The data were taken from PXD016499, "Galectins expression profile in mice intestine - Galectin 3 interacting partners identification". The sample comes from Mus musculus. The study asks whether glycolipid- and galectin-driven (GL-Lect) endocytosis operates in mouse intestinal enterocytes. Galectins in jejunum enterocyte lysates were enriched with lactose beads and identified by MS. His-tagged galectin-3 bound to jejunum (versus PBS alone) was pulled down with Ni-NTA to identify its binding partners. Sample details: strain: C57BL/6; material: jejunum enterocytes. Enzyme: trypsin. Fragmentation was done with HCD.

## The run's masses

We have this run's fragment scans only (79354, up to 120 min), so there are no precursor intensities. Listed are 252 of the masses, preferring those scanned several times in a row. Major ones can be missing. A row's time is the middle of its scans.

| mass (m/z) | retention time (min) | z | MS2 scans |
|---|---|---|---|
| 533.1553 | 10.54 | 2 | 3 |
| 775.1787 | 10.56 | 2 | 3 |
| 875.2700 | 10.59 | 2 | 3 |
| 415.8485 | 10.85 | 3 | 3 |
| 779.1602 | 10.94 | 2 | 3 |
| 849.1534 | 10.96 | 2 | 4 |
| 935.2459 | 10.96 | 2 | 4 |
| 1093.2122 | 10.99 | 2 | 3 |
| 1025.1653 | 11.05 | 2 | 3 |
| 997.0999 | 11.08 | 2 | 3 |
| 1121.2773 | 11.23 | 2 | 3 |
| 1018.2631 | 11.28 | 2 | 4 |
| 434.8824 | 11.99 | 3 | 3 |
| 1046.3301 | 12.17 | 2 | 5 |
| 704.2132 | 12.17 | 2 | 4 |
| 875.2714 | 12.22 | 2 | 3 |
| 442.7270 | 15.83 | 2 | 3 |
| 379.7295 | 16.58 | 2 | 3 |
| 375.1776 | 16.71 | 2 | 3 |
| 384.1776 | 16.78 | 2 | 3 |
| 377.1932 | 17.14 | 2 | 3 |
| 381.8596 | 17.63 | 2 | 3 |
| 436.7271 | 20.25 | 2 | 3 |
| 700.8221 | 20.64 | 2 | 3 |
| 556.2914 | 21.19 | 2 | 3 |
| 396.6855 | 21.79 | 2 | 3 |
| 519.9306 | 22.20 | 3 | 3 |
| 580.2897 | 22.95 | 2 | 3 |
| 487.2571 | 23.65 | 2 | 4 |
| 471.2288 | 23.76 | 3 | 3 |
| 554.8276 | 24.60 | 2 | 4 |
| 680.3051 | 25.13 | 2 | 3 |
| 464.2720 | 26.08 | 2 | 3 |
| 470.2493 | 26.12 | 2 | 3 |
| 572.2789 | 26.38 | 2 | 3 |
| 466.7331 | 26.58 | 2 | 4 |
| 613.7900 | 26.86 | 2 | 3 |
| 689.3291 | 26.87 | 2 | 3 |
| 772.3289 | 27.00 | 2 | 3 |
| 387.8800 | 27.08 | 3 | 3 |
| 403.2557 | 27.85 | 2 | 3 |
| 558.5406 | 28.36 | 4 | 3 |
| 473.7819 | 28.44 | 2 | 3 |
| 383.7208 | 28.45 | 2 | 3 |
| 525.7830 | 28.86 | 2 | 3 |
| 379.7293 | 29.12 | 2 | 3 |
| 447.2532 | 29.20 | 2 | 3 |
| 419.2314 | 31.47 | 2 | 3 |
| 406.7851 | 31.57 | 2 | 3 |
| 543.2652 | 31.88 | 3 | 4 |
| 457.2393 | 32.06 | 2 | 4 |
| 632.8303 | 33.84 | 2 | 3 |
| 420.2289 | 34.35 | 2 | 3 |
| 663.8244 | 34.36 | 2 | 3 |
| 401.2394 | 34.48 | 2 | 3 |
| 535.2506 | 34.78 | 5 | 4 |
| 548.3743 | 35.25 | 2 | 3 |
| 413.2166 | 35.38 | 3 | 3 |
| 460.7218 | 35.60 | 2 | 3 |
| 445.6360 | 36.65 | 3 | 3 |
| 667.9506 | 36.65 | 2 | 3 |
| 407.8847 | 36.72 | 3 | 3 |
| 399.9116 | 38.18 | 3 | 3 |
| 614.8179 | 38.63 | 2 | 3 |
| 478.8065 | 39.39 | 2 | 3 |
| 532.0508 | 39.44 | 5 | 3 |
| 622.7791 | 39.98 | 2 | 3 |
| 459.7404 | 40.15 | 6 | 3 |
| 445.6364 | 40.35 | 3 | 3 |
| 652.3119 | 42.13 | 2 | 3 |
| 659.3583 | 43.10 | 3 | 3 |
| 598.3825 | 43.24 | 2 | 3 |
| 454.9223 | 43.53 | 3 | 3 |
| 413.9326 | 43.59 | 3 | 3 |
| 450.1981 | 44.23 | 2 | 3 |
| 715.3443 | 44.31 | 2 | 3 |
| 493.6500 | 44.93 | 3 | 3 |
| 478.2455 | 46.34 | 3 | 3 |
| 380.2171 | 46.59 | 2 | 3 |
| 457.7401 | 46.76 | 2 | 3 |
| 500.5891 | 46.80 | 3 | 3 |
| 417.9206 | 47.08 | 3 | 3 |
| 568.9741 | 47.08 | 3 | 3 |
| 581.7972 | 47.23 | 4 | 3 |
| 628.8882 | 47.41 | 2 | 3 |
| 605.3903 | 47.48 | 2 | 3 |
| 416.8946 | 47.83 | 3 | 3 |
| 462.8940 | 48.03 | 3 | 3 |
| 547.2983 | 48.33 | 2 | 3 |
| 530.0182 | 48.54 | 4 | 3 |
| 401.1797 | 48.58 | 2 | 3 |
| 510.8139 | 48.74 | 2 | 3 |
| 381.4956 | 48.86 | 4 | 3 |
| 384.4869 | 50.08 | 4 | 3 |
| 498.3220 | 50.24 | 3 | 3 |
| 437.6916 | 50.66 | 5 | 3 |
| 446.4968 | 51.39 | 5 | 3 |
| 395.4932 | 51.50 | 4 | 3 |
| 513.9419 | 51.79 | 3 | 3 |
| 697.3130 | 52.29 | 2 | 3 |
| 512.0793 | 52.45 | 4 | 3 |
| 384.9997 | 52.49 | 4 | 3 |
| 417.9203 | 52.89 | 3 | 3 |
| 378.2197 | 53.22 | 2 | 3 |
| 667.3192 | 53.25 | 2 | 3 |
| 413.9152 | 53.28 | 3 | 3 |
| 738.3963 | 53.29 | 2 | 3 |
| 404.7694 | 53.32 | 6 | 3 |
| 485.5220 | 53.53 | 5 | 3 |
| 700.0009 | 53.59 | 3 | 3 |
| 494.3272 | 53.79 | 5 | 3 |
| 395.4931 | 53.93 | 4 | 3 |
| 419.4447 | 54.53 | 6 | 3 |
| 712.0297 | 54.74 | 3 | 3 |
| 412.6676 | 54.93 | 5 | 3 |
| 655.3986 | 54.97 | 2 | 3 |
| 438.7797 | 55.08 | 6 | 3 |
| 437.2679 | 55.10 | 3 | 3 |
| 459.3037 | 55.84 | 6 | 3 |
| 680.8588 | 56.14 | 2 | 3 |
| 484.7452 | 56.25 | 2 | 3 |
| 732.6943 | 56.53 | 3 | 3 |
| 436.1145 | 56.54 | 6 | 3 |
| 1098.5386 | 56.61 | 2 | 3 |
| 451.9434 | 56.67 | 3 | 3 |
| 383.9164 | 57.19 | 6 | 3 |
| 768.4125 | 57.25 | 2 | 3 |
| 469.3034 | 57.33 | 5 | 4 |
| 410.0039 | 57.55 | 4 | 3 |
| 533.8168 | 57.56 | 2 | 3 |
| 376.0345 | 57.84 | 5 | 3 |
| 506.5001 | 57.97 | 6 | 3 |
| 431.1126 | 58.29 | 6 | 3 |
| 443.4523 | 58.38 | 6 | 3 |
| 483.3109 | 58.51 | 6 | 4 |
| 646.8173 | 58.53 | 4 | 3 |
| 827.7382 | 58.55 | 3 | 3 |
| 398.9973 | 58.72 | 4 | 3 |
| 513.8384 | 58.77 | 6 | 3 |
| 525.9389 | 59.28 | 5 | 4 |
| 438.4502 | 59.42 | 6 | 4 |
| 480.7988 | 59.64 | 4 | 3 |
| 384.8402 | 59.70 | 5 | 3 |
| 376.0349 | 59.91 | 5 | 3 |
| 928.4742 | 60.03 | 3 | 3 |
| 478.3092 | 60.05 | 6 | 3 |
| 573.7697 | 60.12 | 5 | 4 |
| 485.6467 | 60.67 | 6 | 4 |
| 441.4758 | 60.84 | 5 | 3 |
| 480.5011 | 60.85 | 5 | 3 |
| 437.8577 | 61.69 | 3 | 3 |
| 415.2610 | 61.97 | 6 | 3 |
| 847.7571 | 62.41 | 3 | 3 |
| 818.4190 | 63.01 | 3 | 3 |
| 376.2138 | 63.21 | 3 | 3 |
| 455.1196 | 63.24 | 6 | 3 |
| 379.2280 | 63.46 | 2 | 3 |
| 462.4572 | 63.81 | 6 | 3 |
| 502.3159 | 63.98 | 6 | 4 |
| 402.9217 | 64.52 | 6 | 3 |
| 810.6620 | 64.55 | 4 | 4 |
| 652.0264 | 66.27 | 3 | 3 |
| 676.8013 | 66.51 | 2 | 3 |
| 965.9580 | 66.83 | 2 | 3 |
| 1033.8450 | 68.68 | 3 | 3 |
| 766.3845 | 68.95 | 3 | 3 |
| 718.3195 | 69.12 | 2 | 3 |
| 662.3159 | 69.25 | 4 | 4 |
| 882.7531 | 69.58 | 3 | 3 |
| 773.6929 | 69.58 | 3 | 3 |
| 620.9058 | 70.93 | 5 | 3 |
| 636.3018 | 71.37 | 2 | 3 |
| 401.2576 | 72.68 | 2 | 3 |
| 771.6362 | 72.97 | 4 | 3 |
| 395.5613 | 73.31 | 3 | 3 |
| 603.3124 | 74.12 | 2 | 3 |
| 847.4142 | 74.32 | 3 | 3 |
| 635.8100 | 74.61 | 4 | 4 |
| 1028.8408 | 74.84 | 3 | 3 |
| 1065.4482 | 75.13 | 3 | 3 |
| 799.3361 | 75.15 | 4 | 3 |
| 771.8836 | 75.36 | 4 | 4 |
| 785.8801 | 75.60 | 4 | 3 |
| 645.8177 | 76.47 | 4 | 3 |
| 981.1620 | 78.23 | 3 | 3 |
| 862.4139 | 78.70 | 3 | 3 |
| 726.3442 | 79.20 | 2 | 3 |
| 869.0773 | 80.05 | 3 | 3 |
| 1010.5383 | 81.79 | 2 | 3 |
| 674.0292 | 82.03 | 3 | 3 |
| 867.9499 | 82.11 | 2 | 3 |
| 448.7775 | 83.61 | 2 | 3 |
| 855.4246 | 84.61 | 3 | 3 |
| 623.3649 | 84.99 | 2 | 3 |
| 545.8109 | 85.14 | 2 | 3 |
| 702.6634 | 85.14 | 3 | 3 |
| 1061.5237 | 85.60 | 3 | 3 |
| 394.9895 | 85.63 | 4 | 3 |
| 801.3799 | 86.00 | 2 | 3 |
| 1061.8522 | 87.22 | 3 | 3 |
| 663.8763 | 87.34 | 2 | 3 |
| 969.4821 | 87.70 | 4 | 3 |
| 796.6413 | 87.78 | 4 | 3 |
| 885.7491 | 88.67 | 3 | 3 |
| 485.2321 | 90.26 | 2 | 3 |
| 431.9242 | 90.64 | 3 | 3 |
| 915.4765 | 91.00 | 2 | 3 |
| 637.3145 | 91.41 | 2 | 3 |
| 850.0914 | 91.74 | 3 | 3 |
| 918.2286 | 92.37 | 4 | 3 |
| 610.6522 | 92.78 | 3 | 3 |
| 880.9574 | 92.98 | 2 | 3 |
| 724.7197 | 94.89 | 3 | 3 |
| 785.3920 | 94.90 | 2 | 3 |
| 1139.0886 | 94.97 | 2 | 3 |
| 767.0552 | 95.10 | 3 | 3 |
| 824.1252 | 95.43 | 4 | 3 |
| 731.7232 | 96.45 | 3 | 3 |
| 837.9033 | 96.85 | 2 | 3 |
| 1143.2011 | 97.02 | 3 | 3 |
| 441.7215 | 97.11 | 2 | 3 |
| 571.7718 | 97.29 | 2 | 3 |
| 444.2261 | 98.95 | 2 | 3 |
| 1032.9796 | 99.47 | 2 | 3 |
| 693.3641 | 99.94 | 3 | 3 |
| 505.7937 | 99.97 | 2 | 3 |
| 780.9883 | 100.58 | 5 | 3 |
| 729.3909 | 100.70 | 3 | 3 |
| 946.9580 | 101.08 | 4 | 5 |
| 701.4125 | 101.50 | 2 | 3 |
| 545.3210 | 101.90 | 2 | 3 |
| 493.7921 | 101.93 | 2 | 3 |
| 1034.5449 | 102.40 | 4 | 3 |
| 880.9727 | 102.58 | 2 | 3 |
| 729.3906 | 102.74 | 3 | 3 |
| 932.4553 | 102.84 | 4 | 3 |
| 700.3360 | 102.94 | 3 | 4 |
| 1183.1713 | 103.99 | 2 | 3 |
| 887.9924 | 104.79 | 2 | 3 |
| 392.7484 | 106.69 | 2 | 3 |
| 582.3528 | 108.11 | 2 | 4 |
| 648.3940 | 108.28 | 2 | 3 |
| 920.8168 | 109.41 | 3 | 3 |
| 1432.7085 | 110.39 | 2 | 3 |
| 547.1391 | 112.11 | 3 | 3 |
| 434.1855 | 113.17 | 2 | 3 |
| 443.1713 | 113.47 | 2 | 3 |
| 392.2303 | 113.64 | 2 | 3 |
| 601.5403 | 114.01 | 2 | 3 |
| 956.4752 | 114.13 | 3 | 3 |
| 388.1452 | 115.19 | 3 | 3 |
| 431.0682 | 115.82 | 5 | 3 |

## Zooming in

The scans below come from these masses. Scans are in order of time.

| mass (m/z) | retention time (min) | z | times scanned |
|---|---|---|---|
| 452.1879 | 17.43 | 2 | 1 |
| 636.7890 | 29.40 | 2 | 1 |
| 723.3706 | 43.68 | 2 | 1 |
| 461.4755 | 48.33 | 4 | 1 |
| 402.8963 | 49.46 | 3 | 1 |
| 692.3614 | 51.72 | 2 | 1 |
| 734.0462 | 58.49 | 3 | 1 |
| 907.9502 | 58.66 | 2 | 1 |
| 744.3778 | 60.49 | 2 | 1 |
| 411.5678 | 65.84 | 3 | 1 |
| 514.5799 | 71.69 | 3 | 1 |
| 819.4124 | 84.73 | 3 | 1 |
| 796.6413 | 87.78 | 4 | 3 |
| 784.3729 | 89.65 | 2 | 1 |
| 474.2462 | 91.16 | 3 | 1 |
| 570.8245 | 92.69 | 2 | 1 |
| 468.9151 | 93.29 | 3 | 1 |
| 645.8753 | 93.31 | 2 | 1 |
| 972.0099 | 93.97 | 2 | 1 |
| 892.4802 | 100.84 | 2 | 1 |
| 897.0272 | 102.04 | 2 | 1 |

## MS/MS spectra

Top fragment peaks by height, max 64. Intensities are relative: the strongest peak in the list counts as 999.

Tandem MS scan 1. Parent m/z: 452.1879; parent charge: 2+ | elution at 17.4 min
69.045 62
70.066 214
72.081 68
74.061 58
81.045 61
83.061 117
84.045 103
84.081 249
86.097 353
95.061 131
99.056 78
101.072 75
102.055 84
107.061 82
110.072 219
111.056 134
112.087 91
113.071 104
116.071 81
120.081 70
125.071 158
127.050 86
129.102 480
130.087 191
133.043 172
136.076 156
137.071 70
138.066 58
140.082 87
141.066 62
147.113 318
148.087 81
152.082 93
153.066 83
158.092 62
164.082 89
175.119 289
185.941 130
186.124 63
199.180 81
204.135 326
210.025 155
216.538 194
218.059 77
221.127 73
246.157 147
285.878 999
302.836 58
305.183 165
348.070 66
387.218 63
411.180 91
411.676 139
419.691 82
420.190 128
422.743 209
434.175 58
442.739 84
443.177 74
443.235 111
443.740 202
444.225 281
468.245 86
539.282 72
Possible peptides:
* C(cam)GM(ox)AYTGK: high, 99%
Identified fragments: 129.102 (y1-18), 204.135 (y2), 147.113 (y1), 84.081 (imm(K-17)), 130.087 (y1-17), 133.043 (a1), 305.183 (y3), 136.076 (imm(Y)), 420.190 (p-64^2), 468.245 (y4), 218.059 (b2), 539.282 (y5), 186.124 (y2-18), 74.061 (imm(T))

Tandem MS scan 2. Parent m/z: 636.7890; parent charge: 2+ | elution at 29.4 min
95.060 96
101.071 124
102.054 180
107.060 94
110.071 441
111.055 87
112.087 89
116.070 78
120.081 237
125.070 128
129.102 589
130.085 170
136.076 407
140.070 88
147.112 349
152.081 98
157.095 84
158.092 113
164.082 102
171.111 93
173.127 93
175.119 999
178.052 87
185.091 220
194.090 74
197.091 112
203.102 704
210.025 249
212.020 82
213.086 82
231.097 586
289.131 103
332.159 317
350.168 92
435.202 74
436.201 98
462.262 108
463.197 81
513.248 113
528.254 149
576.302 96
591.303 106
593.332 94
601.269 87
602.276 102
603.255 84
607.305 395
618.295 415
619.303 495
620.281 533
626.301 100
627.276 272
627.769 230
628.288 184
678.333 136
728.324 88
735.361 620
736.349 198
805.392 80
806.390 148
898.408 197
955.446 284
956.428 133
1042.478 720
Possible peptides:
* TESGYGSESSLR: high, 99%
Identified fragments: 175.119 (y1), 1042.478 (y10), 203.102 (a2), 735.361 (y7), 231.097 (b2), 136.076 (imm(Y)), 955.446 (y9), 102.054 (imm(E)), 678.333 (y6), 158.092 (y1-17), 462.262 (y4), 591.303 (y5), 112.087 (imm(R-17)), 213.086 (b2-18)

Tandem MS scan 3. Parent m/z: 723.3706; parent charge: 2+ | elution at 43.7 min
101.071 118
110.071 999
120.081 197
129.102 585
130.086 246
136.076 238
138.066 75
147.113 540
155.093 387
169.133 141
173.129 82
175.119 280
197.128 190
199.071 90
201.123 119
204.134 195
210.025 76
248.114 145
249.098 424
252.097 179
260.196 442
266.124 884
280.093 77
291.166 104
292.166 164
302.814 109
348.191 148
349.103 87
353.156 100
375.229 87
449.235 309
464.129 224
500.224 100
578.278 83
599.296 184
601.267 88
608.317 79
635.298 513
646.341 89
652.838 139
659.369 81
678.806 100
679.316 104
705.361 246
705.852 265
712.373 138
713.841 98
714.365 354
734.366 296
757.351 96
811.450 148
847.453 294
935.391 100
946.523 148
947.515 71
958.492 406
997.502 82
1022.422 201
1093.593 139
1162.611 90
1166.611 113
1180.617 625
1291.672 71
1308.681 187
Possible peptides:
* HQSFVLVGETGSGK: high, 99%
Identified fragments: 110.071 (imm(H)), 266.124 (b2), 1180.617 (y12), 129.102 (y1-18), 147.113 (y1), 635.298 (y7), 249.098 (b2-17), 714.365 (p-18^2), 449.235 (y5), 734.366 (y8), 847.453 (y9), 130.086 (y1-17), 120.081 (imm(F)), 204.134 (y2), 1308.681 (y13), 599.296 (b5), 946.523 (y10), 348.191 (y4), 811.450 (b7), 248.114 (b2-18), 1093.593 (y11), 712.373 (b6), 101.071 (imm(Q)), 291.166 (y3), 500.224 (b4), 353.156 (b3), 1162.611 (y12-18), 578.278 (y6), 997.502 (b9)

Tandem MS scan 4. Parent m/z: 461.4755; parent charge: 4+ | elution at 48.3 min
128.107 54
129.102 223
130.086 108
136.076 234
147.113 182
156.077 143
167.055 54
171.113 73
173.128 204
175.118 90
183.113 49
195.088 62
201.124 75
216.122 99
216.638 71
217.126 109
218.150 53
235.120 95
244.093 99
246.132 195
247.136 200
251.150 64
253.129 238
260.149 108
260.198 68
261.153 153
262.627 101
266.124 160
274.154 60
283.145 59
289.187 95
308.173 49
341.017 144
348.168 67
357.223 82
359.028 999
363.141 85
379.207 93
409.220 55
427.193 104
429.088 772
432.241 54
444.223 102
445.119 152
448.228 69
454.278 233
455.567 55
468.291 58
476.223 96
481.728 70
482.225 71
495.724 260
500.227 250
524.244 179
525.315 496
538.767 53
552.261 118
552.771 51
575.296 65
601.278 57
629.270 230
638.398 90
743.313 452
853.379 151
Possible peptides:
* EGGHIVYDHLPTPSSPH: fairly high, 85%
Identified fragments: 495.724 (b9-18^2), 253.129 (y2), 136.076 (imm(Y)), 524.244 (y5), 853.379 (b8-18), 156.077 (y1), 552.261 (b10-18^2), 427.193 (y4), 262.627 (y5^2), 244.093 (b3), 476.223 (b5-18), 235.120 (y2-18), 363.141 (b4-18), 575.296 (b6-18), 308.173 (GHI internal)

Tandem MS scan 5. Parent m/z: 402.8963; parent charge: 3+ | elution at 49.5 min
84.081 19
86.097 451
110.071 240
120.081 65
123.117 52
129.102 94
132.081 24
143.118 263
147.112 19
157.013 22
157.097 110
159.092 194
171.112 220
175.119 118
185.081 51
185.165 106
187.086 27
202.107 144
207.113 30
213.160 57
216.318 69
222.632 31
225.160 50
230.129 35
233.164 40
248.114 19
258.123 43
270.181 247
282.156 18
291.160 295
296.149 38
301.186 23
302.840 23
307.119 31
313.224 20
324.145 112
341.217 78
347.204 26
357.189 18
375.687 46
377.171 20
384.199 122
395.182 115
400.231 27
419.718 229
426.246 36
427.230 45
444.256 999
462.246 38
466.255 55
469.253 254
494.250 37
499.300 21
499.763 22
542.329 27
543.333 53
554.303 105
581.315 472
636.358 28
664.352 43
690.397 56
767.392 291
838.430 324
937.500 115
Possible peptides:
* VGIVAWHPTAR: high, 99%
Identified fragments: 444.256 (y4), 581.315 (y5), 86.097 (imm(L/I)), 838.430 (y7), 291.160 (y5^2), 767.392 (y6), 143.118 (GI-28 internal), 469.253 (y8^2), 270.181 (b3), 110.071 (imm(H)), 419.718 (y7^2), 171.112 (GI internal), 159.092 (imm(W)), 384.199 (y6^2), 175.119 (y1), 395.182 (AWH internal), 937.500 (y8), 324.145 (WH internal), 157.097 (b2), 185.165 (IV-28 internal), 554.303 (y10^2), 129.102 (a2), 341.217 (GIVA internal), 213.160 (IV internal), 375.687 (y6-17^2), 427.230 (y4-17), 258.123 (AW internal), 296.149 (WH-28 internal), 494.250 (VAWH internal), 426.246 (y4-18), 230.129 (AW-28 internal), 222.632 (y4^2), 347.204 (y3), 282.156 (y5-18^2), 357.189 (VAW internal)

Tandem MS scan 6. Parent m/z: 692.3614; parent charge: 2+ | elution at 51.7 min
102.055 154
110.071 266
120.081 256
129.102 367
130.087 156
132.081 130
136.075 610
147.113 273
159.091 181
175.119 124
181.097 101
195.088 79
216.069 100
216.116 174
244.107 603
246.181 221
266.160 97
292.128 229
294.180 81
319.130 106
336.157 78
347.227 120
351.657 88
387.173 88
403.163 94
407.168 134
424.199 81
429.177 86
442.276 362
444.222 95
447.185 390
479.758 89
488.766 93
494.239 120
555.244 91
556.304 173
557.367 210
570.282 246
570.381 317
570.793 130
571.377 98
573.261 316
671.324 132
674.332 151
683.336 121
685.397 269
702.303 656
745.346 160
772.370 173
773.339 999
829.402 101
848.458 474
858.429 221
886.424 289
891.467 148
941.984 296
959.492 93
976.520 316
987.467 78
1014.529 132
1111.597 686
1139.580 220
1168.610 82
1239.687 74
Possible peptides:
* SQEDLEIALTHK: fairly high, 90%
Identified fragments: 702.303 (b6), 129.102 (y1-18), 573.261 (b5), 886.424 (b8), 147.113 (y1), 110.071 (imm(H)), 858.429 (a8), 130.087 (y1-17), 102.055 (imm(E)), 555.244 (b5-18), 1168.610 (y10)

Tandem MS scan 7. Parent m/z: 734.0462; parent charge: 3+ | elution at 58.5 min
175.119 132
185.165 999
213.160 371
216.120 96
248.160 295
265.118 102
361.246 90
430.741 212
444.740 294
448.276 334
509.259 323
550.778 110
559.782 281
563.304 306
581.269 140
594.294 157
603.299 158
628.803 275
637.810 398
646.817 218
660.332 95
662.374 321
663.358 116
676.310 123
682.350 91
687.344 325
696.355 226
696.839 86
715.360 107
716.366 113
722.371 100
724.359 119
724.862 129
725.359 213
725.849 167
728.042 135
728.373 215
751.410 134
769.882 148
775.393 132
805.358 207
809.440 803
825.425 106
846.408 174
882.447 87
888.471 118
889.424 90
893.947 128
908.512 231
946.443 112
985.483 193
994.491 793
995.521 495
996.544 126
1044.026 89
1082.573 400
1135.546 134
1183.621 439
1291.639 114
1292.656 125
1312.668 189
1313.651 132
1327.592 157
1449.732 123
Possible peptides:
* LVSNHSLHETSSVFVDSLTK: high, 99%
Identified fragments: 185.165 (a2), 809.440 (y7), 994.491 (y18^2), 1183.621 (y11), 1082.573 (y10), 637.810 (b12-18^2), 213.160 (b2), 448.276 (y4), 687.344 (b13-18^2), 509.259 (b9^2), 662.374 (y6), 563.304 (y5), 248.160 (y2), 444.740 (b8^2), 559.782 (b10^2), 908.512 (y8), 696.355 (b13^2), 646.817 (b12^2), 728.373 (p-17^3), 725.359 (y13^2), 985.483 (y18-18^2), 1312.668 (y12), 603.299 (b11^2), 594.294 (b11-18^2), 769.882 (b14^2), 728.042 (p-18^3), 751.410 (b7), 893.947 (y16^2), 1449.732 (y13), 888.471 (b8), 716.366 (y13-18^2), 550.778 (b10-18^2), 825.425 (y15^2), 361.246 (y3), 1044.026 (y19^2)

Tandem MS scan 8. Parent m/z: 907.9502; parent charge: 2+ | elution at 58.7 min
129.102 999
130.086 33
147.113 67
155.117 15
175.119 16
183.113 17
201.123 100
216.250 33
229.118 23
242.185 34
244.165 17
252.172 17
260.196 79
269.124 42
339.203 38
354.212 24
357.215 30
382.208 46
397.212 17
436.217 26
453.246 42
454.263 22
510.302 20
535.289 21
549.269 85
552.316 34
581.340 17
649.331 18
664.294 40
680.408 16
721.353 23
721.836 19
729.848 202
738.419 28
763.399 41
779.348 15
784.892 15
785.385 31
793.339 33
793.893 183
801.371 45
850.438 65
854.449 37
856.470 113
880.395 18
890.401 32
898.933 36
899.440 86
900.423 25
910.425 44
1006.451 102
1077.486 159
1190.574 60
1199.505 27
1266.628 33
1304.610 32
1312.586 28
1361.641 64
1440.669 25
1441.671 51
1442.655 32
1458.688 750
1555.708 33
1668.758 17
Possible peptides:
* DLKPGNLAVNEDC(cam)ELK: high, 99%
Identified fragments: 129.102 (y1-18), 1458.688 (y13), 729.848 (y13^2), 793.893 (y14^2), 1077.486 (y9), 1006.451 (y8), 201.123 (a2), 899.440 (p-17^2), 549.269 (y4), 260.196 (y2), 147.113 (y1), 850.438 (y15^2), 1361.641 (y12), 1190.574 (y10), 1441.671 (y13-17), 382.208 (PGNL internal), 269.124 (PGN internal), 453.246 (PGNLA internal), 664.294 (y5), 339.203 (b3-18), 242.185 (y2-18), 552.316 (PGNLAV internal), 130.086 (y1-17), 1266.628 (b12), 793.339 (y6), 1555.708 (b14), 1304.610 (y11), 785.385 (y14-17^2), 357.215 (b3), 738.419 (b7), 1440.669 (y13-18), 229.118 (b2), 454.263 (b4), 784.892 (y14-18^2)

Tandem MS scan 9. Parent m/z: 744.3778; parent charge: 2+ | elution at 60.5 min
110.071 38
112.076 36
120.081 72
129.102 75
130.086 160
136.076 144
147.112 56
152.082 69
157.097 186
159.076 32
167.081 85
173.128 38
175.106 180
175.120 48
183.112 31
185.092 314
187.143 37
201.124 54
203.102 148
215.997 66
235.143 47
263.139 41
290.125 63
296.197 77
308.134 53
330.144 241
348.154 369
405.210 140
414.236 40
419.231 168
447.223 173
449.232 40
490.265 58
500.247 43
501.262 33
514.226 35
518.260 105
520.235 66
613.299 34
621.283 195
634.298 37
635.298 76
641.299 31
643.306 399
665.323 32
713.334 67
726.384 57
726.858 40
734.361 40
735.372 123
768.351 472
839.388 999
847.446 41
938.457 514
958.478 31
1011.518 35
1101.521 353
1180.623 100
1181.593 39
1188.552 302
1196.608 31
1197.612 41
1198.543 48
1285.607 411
Possible peptides:
* (ac)-HQSFVLVGETGSGK: very low, 35%
Identified fragments: 447.223 (b8-17^2), 130.086 (y1-17), 735.372 (p-18^2), 1180.623 (y12), 635.298 (y7), 129.102 (y1-18), 120.081 (imm(F)), 152.082 (a1), 290.125 (b2-18), 147.112 (y1), 308.134 (b2), 847.446 (y9), 734.361 (y8), 449.232 (y5), 110.071 (imm(H)), 634.298 (b12-17^2), 641.299 (b5)

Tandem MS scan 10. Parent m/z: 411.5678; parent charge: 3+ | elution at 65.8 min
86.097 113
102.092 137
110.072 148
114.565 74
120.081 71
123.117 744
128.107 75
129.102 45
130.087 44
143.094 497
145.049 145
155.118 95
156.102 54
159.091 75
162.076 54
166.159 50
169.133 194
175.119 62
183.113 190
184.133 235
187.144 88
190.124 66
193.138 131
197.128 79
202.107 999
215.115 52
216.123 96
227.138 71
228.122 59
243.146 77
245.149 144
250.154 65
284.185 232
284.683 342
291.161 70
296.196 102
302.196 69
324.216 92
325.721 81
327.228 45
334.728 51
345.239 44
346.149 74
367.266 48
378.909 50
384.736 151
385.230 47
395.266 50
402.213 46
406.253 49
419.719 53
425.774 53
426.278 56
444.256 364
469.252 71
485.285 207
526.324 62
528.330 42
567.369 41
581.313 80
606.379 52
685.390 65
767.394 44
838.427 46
Compared with scan 5, the neutral mass is about 26.01 Da heavier. Recurring here: that scan's y1, y4, y5, y5^2, y6, y7, y7^2 and y8^2. Shifted by that mass: scan 5's b2 to 183.113, b3 to 296.196.
Possible peptides:
* (+26)-VGIVAWHPTAR: medium, 75%
Identified fragments: 444.256 (y4), 183.113 (b2), 110.072 (imm(H)), 86.097 (imm(L/I)), 296.196 (b3), 155.118 (a2), 581.313 (y5), 159.091 (imm(W)), 469.252 (y8^2), 291.161 (y5^2), 175.119 (y1), 419.719 (y7^2), 395.266 (b4), 838.427 (y7), 767.394 (y6)

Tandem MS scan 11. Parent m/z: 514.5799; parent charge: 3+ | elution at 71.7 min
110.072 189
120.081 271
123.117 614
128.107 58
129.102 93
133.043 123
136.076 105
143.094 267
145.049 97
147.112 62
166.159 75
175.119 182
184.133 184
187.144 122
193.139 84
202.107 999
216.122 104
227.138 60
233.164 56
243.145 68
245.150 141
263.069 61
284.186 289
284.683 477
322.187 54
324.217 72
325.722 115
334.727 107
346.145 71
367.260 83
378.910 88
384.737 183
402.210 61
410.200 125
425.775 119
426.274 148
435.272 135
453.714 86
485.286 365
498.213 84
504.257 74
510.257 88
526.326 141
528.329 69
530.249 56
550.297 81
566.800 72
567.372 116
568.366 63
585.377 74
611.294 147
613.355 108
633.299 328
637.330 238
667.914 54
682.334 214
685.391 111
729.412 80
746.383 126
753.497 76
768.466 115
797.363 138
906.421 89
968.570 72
Possible peptides:
* M(ox)DFILSHALYC(cam)R: high, 99%
Identified fragments: 120.081 (imm(F)), 682.334 (y5), 110.072 (imm(H)), 175.119 (y1), 611.294 (y4), 410.200 (y6^2), 133.043 (imm(C(cam))), 136.076 (imm(Y)), 906.421 (y7), 510.257 (y8^2), 453.714 (y7^2), 498.213 (y3), 566.800 (y9^2), 263.069 (b2)

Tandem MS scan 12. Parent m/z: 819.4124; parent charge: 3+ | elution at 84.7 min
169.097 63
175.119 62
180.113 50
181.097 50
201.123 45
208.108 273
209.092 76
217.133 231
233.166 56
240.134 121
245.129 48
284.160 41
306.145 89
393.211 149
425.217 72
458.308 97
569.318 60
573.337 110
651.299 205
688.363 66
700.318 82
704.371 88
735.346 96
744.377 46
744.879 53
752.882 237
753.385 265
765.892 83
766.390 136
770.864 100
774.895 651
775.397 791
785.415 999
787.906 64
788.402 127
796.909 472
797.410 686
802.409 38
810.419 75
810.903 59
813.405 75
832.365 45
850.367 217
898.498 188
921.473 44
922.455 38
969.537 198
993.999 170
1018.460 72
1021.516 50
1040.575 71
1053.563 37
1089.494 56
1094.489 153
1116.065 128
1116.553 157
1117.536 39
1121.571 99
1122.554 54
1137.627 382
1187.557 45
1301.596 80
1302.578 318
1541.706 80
Possible peptides:
* QPPFPGLSHGDADPAALPDDVALR: fairly high, 90%
Identified fragments: 785.415 (y7), 1137.627 (y11), 1302.578 (b13-17), 208.108 (b2-18), 217.133 (PF-28 internal), 651.299 (b13-18^2), 969.537 (y9), 898.498 (y8), 993.999 (y20^2), 393.211 (y7^2), 1116.065 (y22^2), 240.134 (PAA internal), 573.337 (y5), 770.864 (b16-18^2), 458.308 (y4), 735.346 (b15-18^2), 306.145 (b3-17), 700.318 (b14-17^2), 1541.706 (b16-17), 1301.596 (b13-18), 209.092 (b2-17), 813.405 (p-18^3), 1040.575 (y10), 688.363 (y6), 169.097 (PA internal), 175.119 (y1), 569.318 (y11^2), 245.129 (PF internal), 744.377 (y22^3), 201.123 (LS internal), 1187.557 (b12-17)

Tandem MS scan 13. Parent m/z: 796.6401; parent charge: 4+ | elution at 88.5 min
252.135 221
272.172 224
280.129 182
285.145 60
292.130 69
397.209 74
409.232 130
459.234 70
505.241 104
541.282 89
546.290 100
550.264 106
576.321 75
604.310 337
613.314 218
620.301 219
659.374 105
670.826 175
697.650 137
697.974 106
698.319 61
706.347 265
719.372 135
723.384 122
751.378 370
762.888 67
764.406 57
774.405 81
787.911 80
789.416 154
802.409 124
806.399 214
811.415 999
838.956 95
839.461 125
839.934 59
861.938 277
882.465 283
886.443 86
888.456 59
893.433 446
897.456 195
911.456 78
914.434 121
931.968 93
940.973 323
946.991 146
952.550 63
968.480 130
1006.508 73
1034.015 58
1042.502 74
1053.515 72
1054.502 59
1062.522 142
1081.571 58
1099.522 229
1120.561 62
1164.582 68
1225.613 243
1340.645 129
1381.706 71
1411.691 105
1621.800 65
Possible peptides: unassigned
Several fragments fit a peptide of similar m/z: ILANLEQGLAEDGGLSSVTQESR [z=3] - 620.301 (y5), 719.372 (y6), 806.399 (y7), 839.461 (b8), 893.433 (y8), 952.550 (b9), 1120.561 (y11)

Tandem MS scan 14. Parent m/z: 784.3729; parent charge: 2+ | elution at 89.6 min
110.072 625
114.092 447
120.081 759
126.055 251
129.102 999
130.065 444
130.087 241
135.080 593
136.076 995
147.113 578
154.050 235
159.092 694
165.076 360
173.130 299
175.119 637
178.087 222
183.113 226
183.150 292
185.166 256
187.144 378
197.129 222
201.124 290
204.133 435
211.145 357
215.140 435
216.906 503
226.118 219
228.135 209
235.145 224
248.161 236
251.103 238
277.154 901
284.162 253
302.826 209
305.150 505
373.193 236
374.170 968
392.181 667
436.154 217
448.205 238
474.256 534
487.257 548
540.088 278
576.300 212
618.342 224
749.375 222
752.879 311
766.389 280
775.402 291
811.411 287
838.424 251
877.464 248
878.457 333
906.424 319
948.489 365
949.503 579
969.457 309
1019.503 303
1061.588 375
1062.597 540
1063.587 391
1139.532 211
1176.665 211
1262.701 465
Possible peptides: no confident match

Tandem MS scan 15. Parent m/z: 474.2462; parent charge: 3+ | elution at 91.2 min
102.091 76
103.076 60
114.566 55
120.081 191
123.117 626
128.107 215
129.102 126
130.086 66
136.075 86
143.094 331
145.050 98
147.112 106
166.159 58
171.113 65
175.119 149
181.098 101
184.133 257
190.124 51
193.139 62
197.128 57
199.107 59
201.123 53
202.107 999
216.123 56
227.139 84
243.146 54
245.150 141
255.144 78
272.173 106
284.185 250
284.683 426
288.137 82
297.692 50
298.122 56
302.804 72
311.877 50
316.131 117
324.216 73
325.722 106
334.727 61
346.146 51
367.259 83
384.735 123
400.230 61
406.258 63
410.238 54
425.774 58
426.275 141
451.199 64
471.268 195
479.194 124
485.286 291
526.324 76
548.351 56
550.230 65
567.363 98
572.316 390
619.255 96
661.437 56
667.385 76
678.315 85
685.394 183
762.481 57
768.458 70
Possible peptides:
* (ac)-C(cam)LYASVLTAQPR: fairly high, 85%
Identified fragments: 572.316 (y5), 471.268 (y4), 685.394 (y6), 175.119 (y1), 479.194 (b3), 316.131 (b2), 272.173 (y2), 619.255 (b5-18), 136.075 (imm(Y)), 288.137 (a2), 255.144 (y2-17), 667.385 (y6-18), 550.230 (b4), 451.199 (a3), 400.230 (y3), 298.122 (b2-18)

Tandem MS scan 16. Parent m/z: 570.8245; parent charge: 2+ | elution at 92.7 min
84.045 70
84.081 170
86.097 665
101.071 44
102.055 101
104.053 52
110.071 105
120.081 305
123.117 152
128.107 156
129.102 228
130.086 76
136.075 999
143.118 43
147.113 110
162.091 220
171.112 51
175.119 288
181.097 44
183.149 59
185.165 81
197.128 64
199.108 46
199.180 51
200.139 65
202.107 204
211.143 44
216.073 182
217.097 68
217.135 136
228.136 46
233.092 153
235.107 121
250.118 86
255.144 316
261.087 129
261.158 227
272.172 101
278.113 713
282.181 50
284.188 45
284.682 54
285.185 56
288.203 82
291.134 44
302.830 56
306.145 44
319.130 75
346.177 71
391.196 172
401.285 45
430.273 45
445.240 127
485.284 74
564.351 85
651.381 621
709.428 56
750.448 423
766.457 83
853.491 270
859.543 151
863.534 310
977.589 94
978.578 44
Possible peptides:
* YNLVSYLLR: high, 99%
Identified fragments: 136.075 (imm(Y)), 278.113 (b2), 86.097 (imm(L/I)), 651.381 (y5), 750.448 (y6), 863.534 (y7), 175.119 (y1), 391.196 (b3), 261.087 (b2-17), 250.118 (a2), 564.351 (y4), 288.203 (y2), 200.139 (NL-28 internal), 228.136 (NL internal), 401.285 (y3)

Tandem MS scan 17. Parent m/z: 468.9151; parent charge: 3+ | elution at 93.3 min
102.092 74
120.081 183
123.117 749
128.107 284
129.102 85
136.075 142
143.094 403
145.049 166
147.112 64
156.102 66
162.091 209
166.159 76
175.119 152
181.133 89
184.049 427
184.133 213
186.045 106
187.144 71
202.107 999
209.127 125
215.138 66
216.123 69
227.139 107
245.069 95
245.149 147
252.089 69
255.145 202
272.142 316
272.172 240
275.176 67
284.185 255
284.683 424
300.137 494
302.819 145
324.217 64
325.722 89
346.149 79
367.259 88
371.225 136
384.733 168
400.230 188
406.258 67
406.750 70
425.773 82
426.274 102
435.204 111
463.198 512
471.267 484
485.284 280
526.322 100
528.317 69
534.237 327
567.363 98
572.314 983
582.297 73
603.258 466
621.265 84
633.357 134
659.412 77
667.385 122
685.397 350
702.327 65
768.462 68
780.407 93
Compared with scan 15, the neutral mass is about 15.99 Da lighter. Recurring here: scan 15's y1, y2, y3, y4, y5 and y6. Shifted by that mass: scan 15's b2 to 300.137, b3 to 463.198, b4 to 534.237.
Possible peptides:
* (+26)-C(cam)LYASVLTAQPR: fairly high, 90%
Identified fragments: 572.314 (y5), 463.198 (b3), 300.137 (b2), 471.267 (y4), 603.258 (b5-18), 685.397 (y6), 534.237 (b4), 272.142 (a2), 272.172 (y2), 255.145 (y2-17), 400.230 (y3), 175.119 (y1), 136.075 (imm(Y)), 371.225 (ASVL internal), 667.385 (y6-18), 435.204 (a3), 621.265 (b5), 187.144 (LT-28 internal), 215.138 (LT internal), 702.327 (b6-18)

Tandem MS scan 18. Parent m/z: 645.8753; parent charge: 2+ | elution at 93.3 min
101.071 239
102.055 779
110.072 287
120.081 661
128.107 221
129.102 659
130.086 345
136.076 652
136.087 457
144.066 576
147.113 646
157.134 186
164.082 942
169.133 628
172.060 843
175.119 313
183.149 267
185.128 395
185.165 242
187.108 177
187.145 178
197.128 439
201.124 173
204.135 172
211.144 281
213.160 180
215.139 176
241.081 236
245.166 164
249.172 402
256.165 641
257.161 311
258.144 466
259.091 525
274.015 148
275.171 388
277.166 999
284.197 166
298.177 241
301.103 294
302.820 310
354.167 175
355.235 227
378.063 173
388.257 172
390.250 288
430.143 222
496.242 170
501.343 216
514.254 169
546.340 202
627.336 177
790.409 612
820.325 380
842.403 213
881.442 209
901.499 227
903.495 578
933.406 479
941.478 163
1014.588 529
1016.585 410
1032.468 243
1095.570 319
Possible peptides:
* (+26)-HLLGVEDLLQK: medium, 80%
Identified fragments: 277.166 (b2), 164.082 (b1), 102.055 (imm(E)), 129.102 (y1-18), 147.113 (y1), 790.409 (b7), 903.495 (b8), 1014.588 (y9), 258.144 (y2-17), 136.087 (a1), 1016.585 (b9), 249.172 (a2), 275.171 (y2), 130.086 (y1-17), 257.161 (y2-18), 390.250 (b3), 110.072 (imm(H)), 101.071 (imm(Q)), 901.499 (y8), 355.235 (LLQ internal), 501.343 (y4), 546.340 (b5), 388.257 (y3), 284.197 (LLG internal)

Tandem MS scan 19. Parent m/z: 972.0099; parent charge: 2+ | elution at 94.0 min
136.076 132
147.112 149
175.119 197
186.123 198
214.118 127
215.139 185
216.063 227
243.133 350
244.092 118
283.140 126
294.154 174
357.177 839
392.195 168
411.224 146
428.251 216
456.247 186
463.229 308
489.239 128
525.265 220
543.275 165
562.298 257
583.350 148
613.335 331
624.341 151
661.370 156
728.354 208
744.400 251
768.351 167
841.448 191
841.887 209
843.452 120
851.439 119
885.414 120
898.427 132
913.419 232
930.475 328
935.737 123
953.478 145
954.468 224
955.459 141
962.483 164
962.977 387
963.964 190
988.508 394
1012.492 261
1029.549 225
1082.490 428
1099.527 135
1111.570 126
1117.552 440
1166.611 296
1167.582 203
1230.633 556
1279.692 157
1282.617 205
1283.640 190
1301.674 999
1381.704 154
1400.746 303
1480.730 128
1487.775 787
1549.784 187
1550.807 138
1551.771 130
Possible peptides:
* LENVSVALEFLDHESIK: high, 99%
Identified fragments: 1301.674 (y11), 357.177 (b3), 1487.775 (y13), 1230.633 (y10), 1117.552 (y9), 988.508 (y8), 243.133 (b2), 613.335 (y5), 1400.746 (y12), 744.400 (y13^2), 525.265 (b5-18), 428.251 (a4), 728.354 (y6), 186.123 (NV-28 internal), 841.448 (y7), 1283.640 (y11-18), 456.247 (b4), 215.139 (a2), 543.275 (b5), 624.341 (b6-18), 147.112 (y1), 1099.527 (y9-18), 214.118 (NV internal), 244.092 (EN internal)

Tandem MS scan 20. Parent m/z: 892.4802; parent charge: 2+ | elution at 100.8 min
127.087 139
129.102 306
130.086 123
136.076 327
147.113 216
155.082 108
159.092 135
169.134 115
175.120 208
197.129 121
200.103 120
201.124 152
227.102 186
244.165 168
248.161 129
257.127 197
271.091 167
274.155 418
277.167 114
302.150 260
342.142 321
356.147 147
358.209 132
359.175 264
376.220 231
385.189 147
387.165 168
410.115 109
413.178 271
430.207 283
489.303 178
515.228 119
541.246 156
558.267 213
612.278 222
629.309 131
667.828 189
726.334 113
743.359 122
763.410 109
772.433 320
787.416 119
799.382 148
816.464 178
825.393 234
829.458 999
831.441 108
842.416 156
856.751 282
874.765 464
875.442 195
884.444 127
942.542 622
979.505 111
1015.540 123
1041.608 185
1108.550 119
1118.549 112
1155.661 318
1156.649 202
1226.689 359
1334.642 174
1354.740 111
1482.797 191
Possible peptides:
* (+26)-QFGAQANVIGPWIQTK: fairly high, 90%
Identified fragments: 829.458 (y7), 942.542 (y8), 274.155 (a2), 1226.689 (y11), 342.142 (b3-17), 772.433 (y6), 1155.661 (y10), 129.102 (y1-18), 430.207 (b4), 413.178 (b4-17), 359.175 (b3), 302.150 (b2), 825.393 (b8-17), 376.220 (y3), 612.278 (b6-17), 147.113 (y1), 558.267 (b5), 1482.797 (y14), 1041.608 (y9), 489.303 (y4), 842.416 (b8), 541.246 (b5-17), 127.087 (a1), 159.092 (imm(W)), 358.209 (y3-18), 629.309 (b6), 248.161 (y2), 130.086 (y1-17), 200.103 (AQ internal), 1354.740 (y12), 155.082 (b1)

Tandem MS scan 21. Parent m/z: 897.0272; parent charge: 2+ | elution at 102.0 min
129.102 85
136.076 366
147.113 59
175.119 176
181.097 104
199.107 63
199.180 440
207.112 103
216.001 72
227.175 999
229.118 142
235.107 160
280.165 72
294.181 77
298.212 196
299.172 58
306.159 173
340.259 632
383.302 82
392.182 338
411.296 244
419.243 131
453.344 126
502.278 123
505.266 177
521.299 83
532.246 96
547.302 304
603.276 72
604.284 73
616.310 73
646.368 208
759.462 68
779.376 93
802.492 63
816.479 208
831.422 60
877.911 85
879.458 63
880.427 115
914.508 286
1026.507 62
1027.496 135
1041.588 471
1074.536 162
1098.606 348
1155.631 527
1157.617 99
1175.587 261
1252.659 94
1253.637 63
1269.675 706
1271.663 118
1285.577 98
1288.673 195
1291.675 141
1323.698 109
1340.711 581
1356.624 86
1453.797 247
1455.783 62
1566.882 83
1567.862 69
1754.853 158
Possible peptides:
* LIILANGGPQGLVQIMR: high, 99%
Identified fragments: 227.175 (b2), 1269.675 (y12), 340.259 (b3), 1340.711 (y13), 1155.631 (y11), 1041.588 (y9), 199.180 (a2), 1098.606 (y10), 547.302 (y4), 1453.797 (y14), 411.296 (IILA internal), 646.368 (y5), 816.479 (y7), 298.212 (ILA internal), 175.119 (y1), 306.159 (y2), 419.243 (y3), 453.344 (b4), 1566.882 (y15), 521.299 (y9^2), 759.462 (y6), 299.172 (LAN internal)

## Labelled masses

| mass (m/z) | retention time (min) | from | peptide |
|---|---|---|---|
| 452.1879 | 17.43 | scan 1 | C(cam)GM(ox)AYTGK |
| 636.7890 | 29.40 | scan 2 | TESGYGSESSLR |
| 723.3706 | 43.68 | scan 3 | HQSFVLVGETGSGK |
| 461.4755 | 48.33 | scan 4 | EGGHIVYDHLPTPSSPH |
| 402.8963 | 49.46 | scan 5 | VGIVAWHPTAR |
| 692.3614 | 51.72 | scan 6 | SQEDLEIALTHK |
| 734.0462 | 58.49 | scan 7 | LVSNHSLHETSSVFVDSLTK |
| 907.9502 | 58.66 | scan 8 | DLKPGNLAVNEDC(cam)ELK |
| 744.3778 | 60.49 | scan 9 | (ac)-HQSFVLVGETGSGK (only a guess) |
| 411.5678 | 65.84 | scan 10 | (+26)-VGIVAWHPTAR (uncertain) |
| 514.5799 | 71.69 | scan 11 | M(ox)DFILSHALYC(cam)R |
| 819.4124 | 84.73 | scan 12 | QPPFPGLSHGDADPAALPDDVALR |
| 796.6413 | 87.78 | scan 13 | unlabelled |
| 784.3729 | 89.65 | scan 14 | unlabelled |
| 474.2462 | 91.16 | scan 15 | (ac)-C(cam)LYASVLTAQPR |
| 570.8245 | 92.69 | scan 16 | YNLVSYLLR |
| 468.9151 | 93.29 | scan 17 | (+26)-C(cam)LYASVLTAQPR |
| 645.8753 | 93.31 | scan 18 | (+26)-HLLGVEDLLQK (uncertain) |
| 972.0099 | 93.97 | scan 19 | LENVSVALEFLDHESIK |
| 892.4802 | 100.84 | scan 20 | (+26)-QFGAQANVIGPWIQTK |
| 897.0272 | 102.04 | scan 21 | LIILANGGPQGLVQIMR |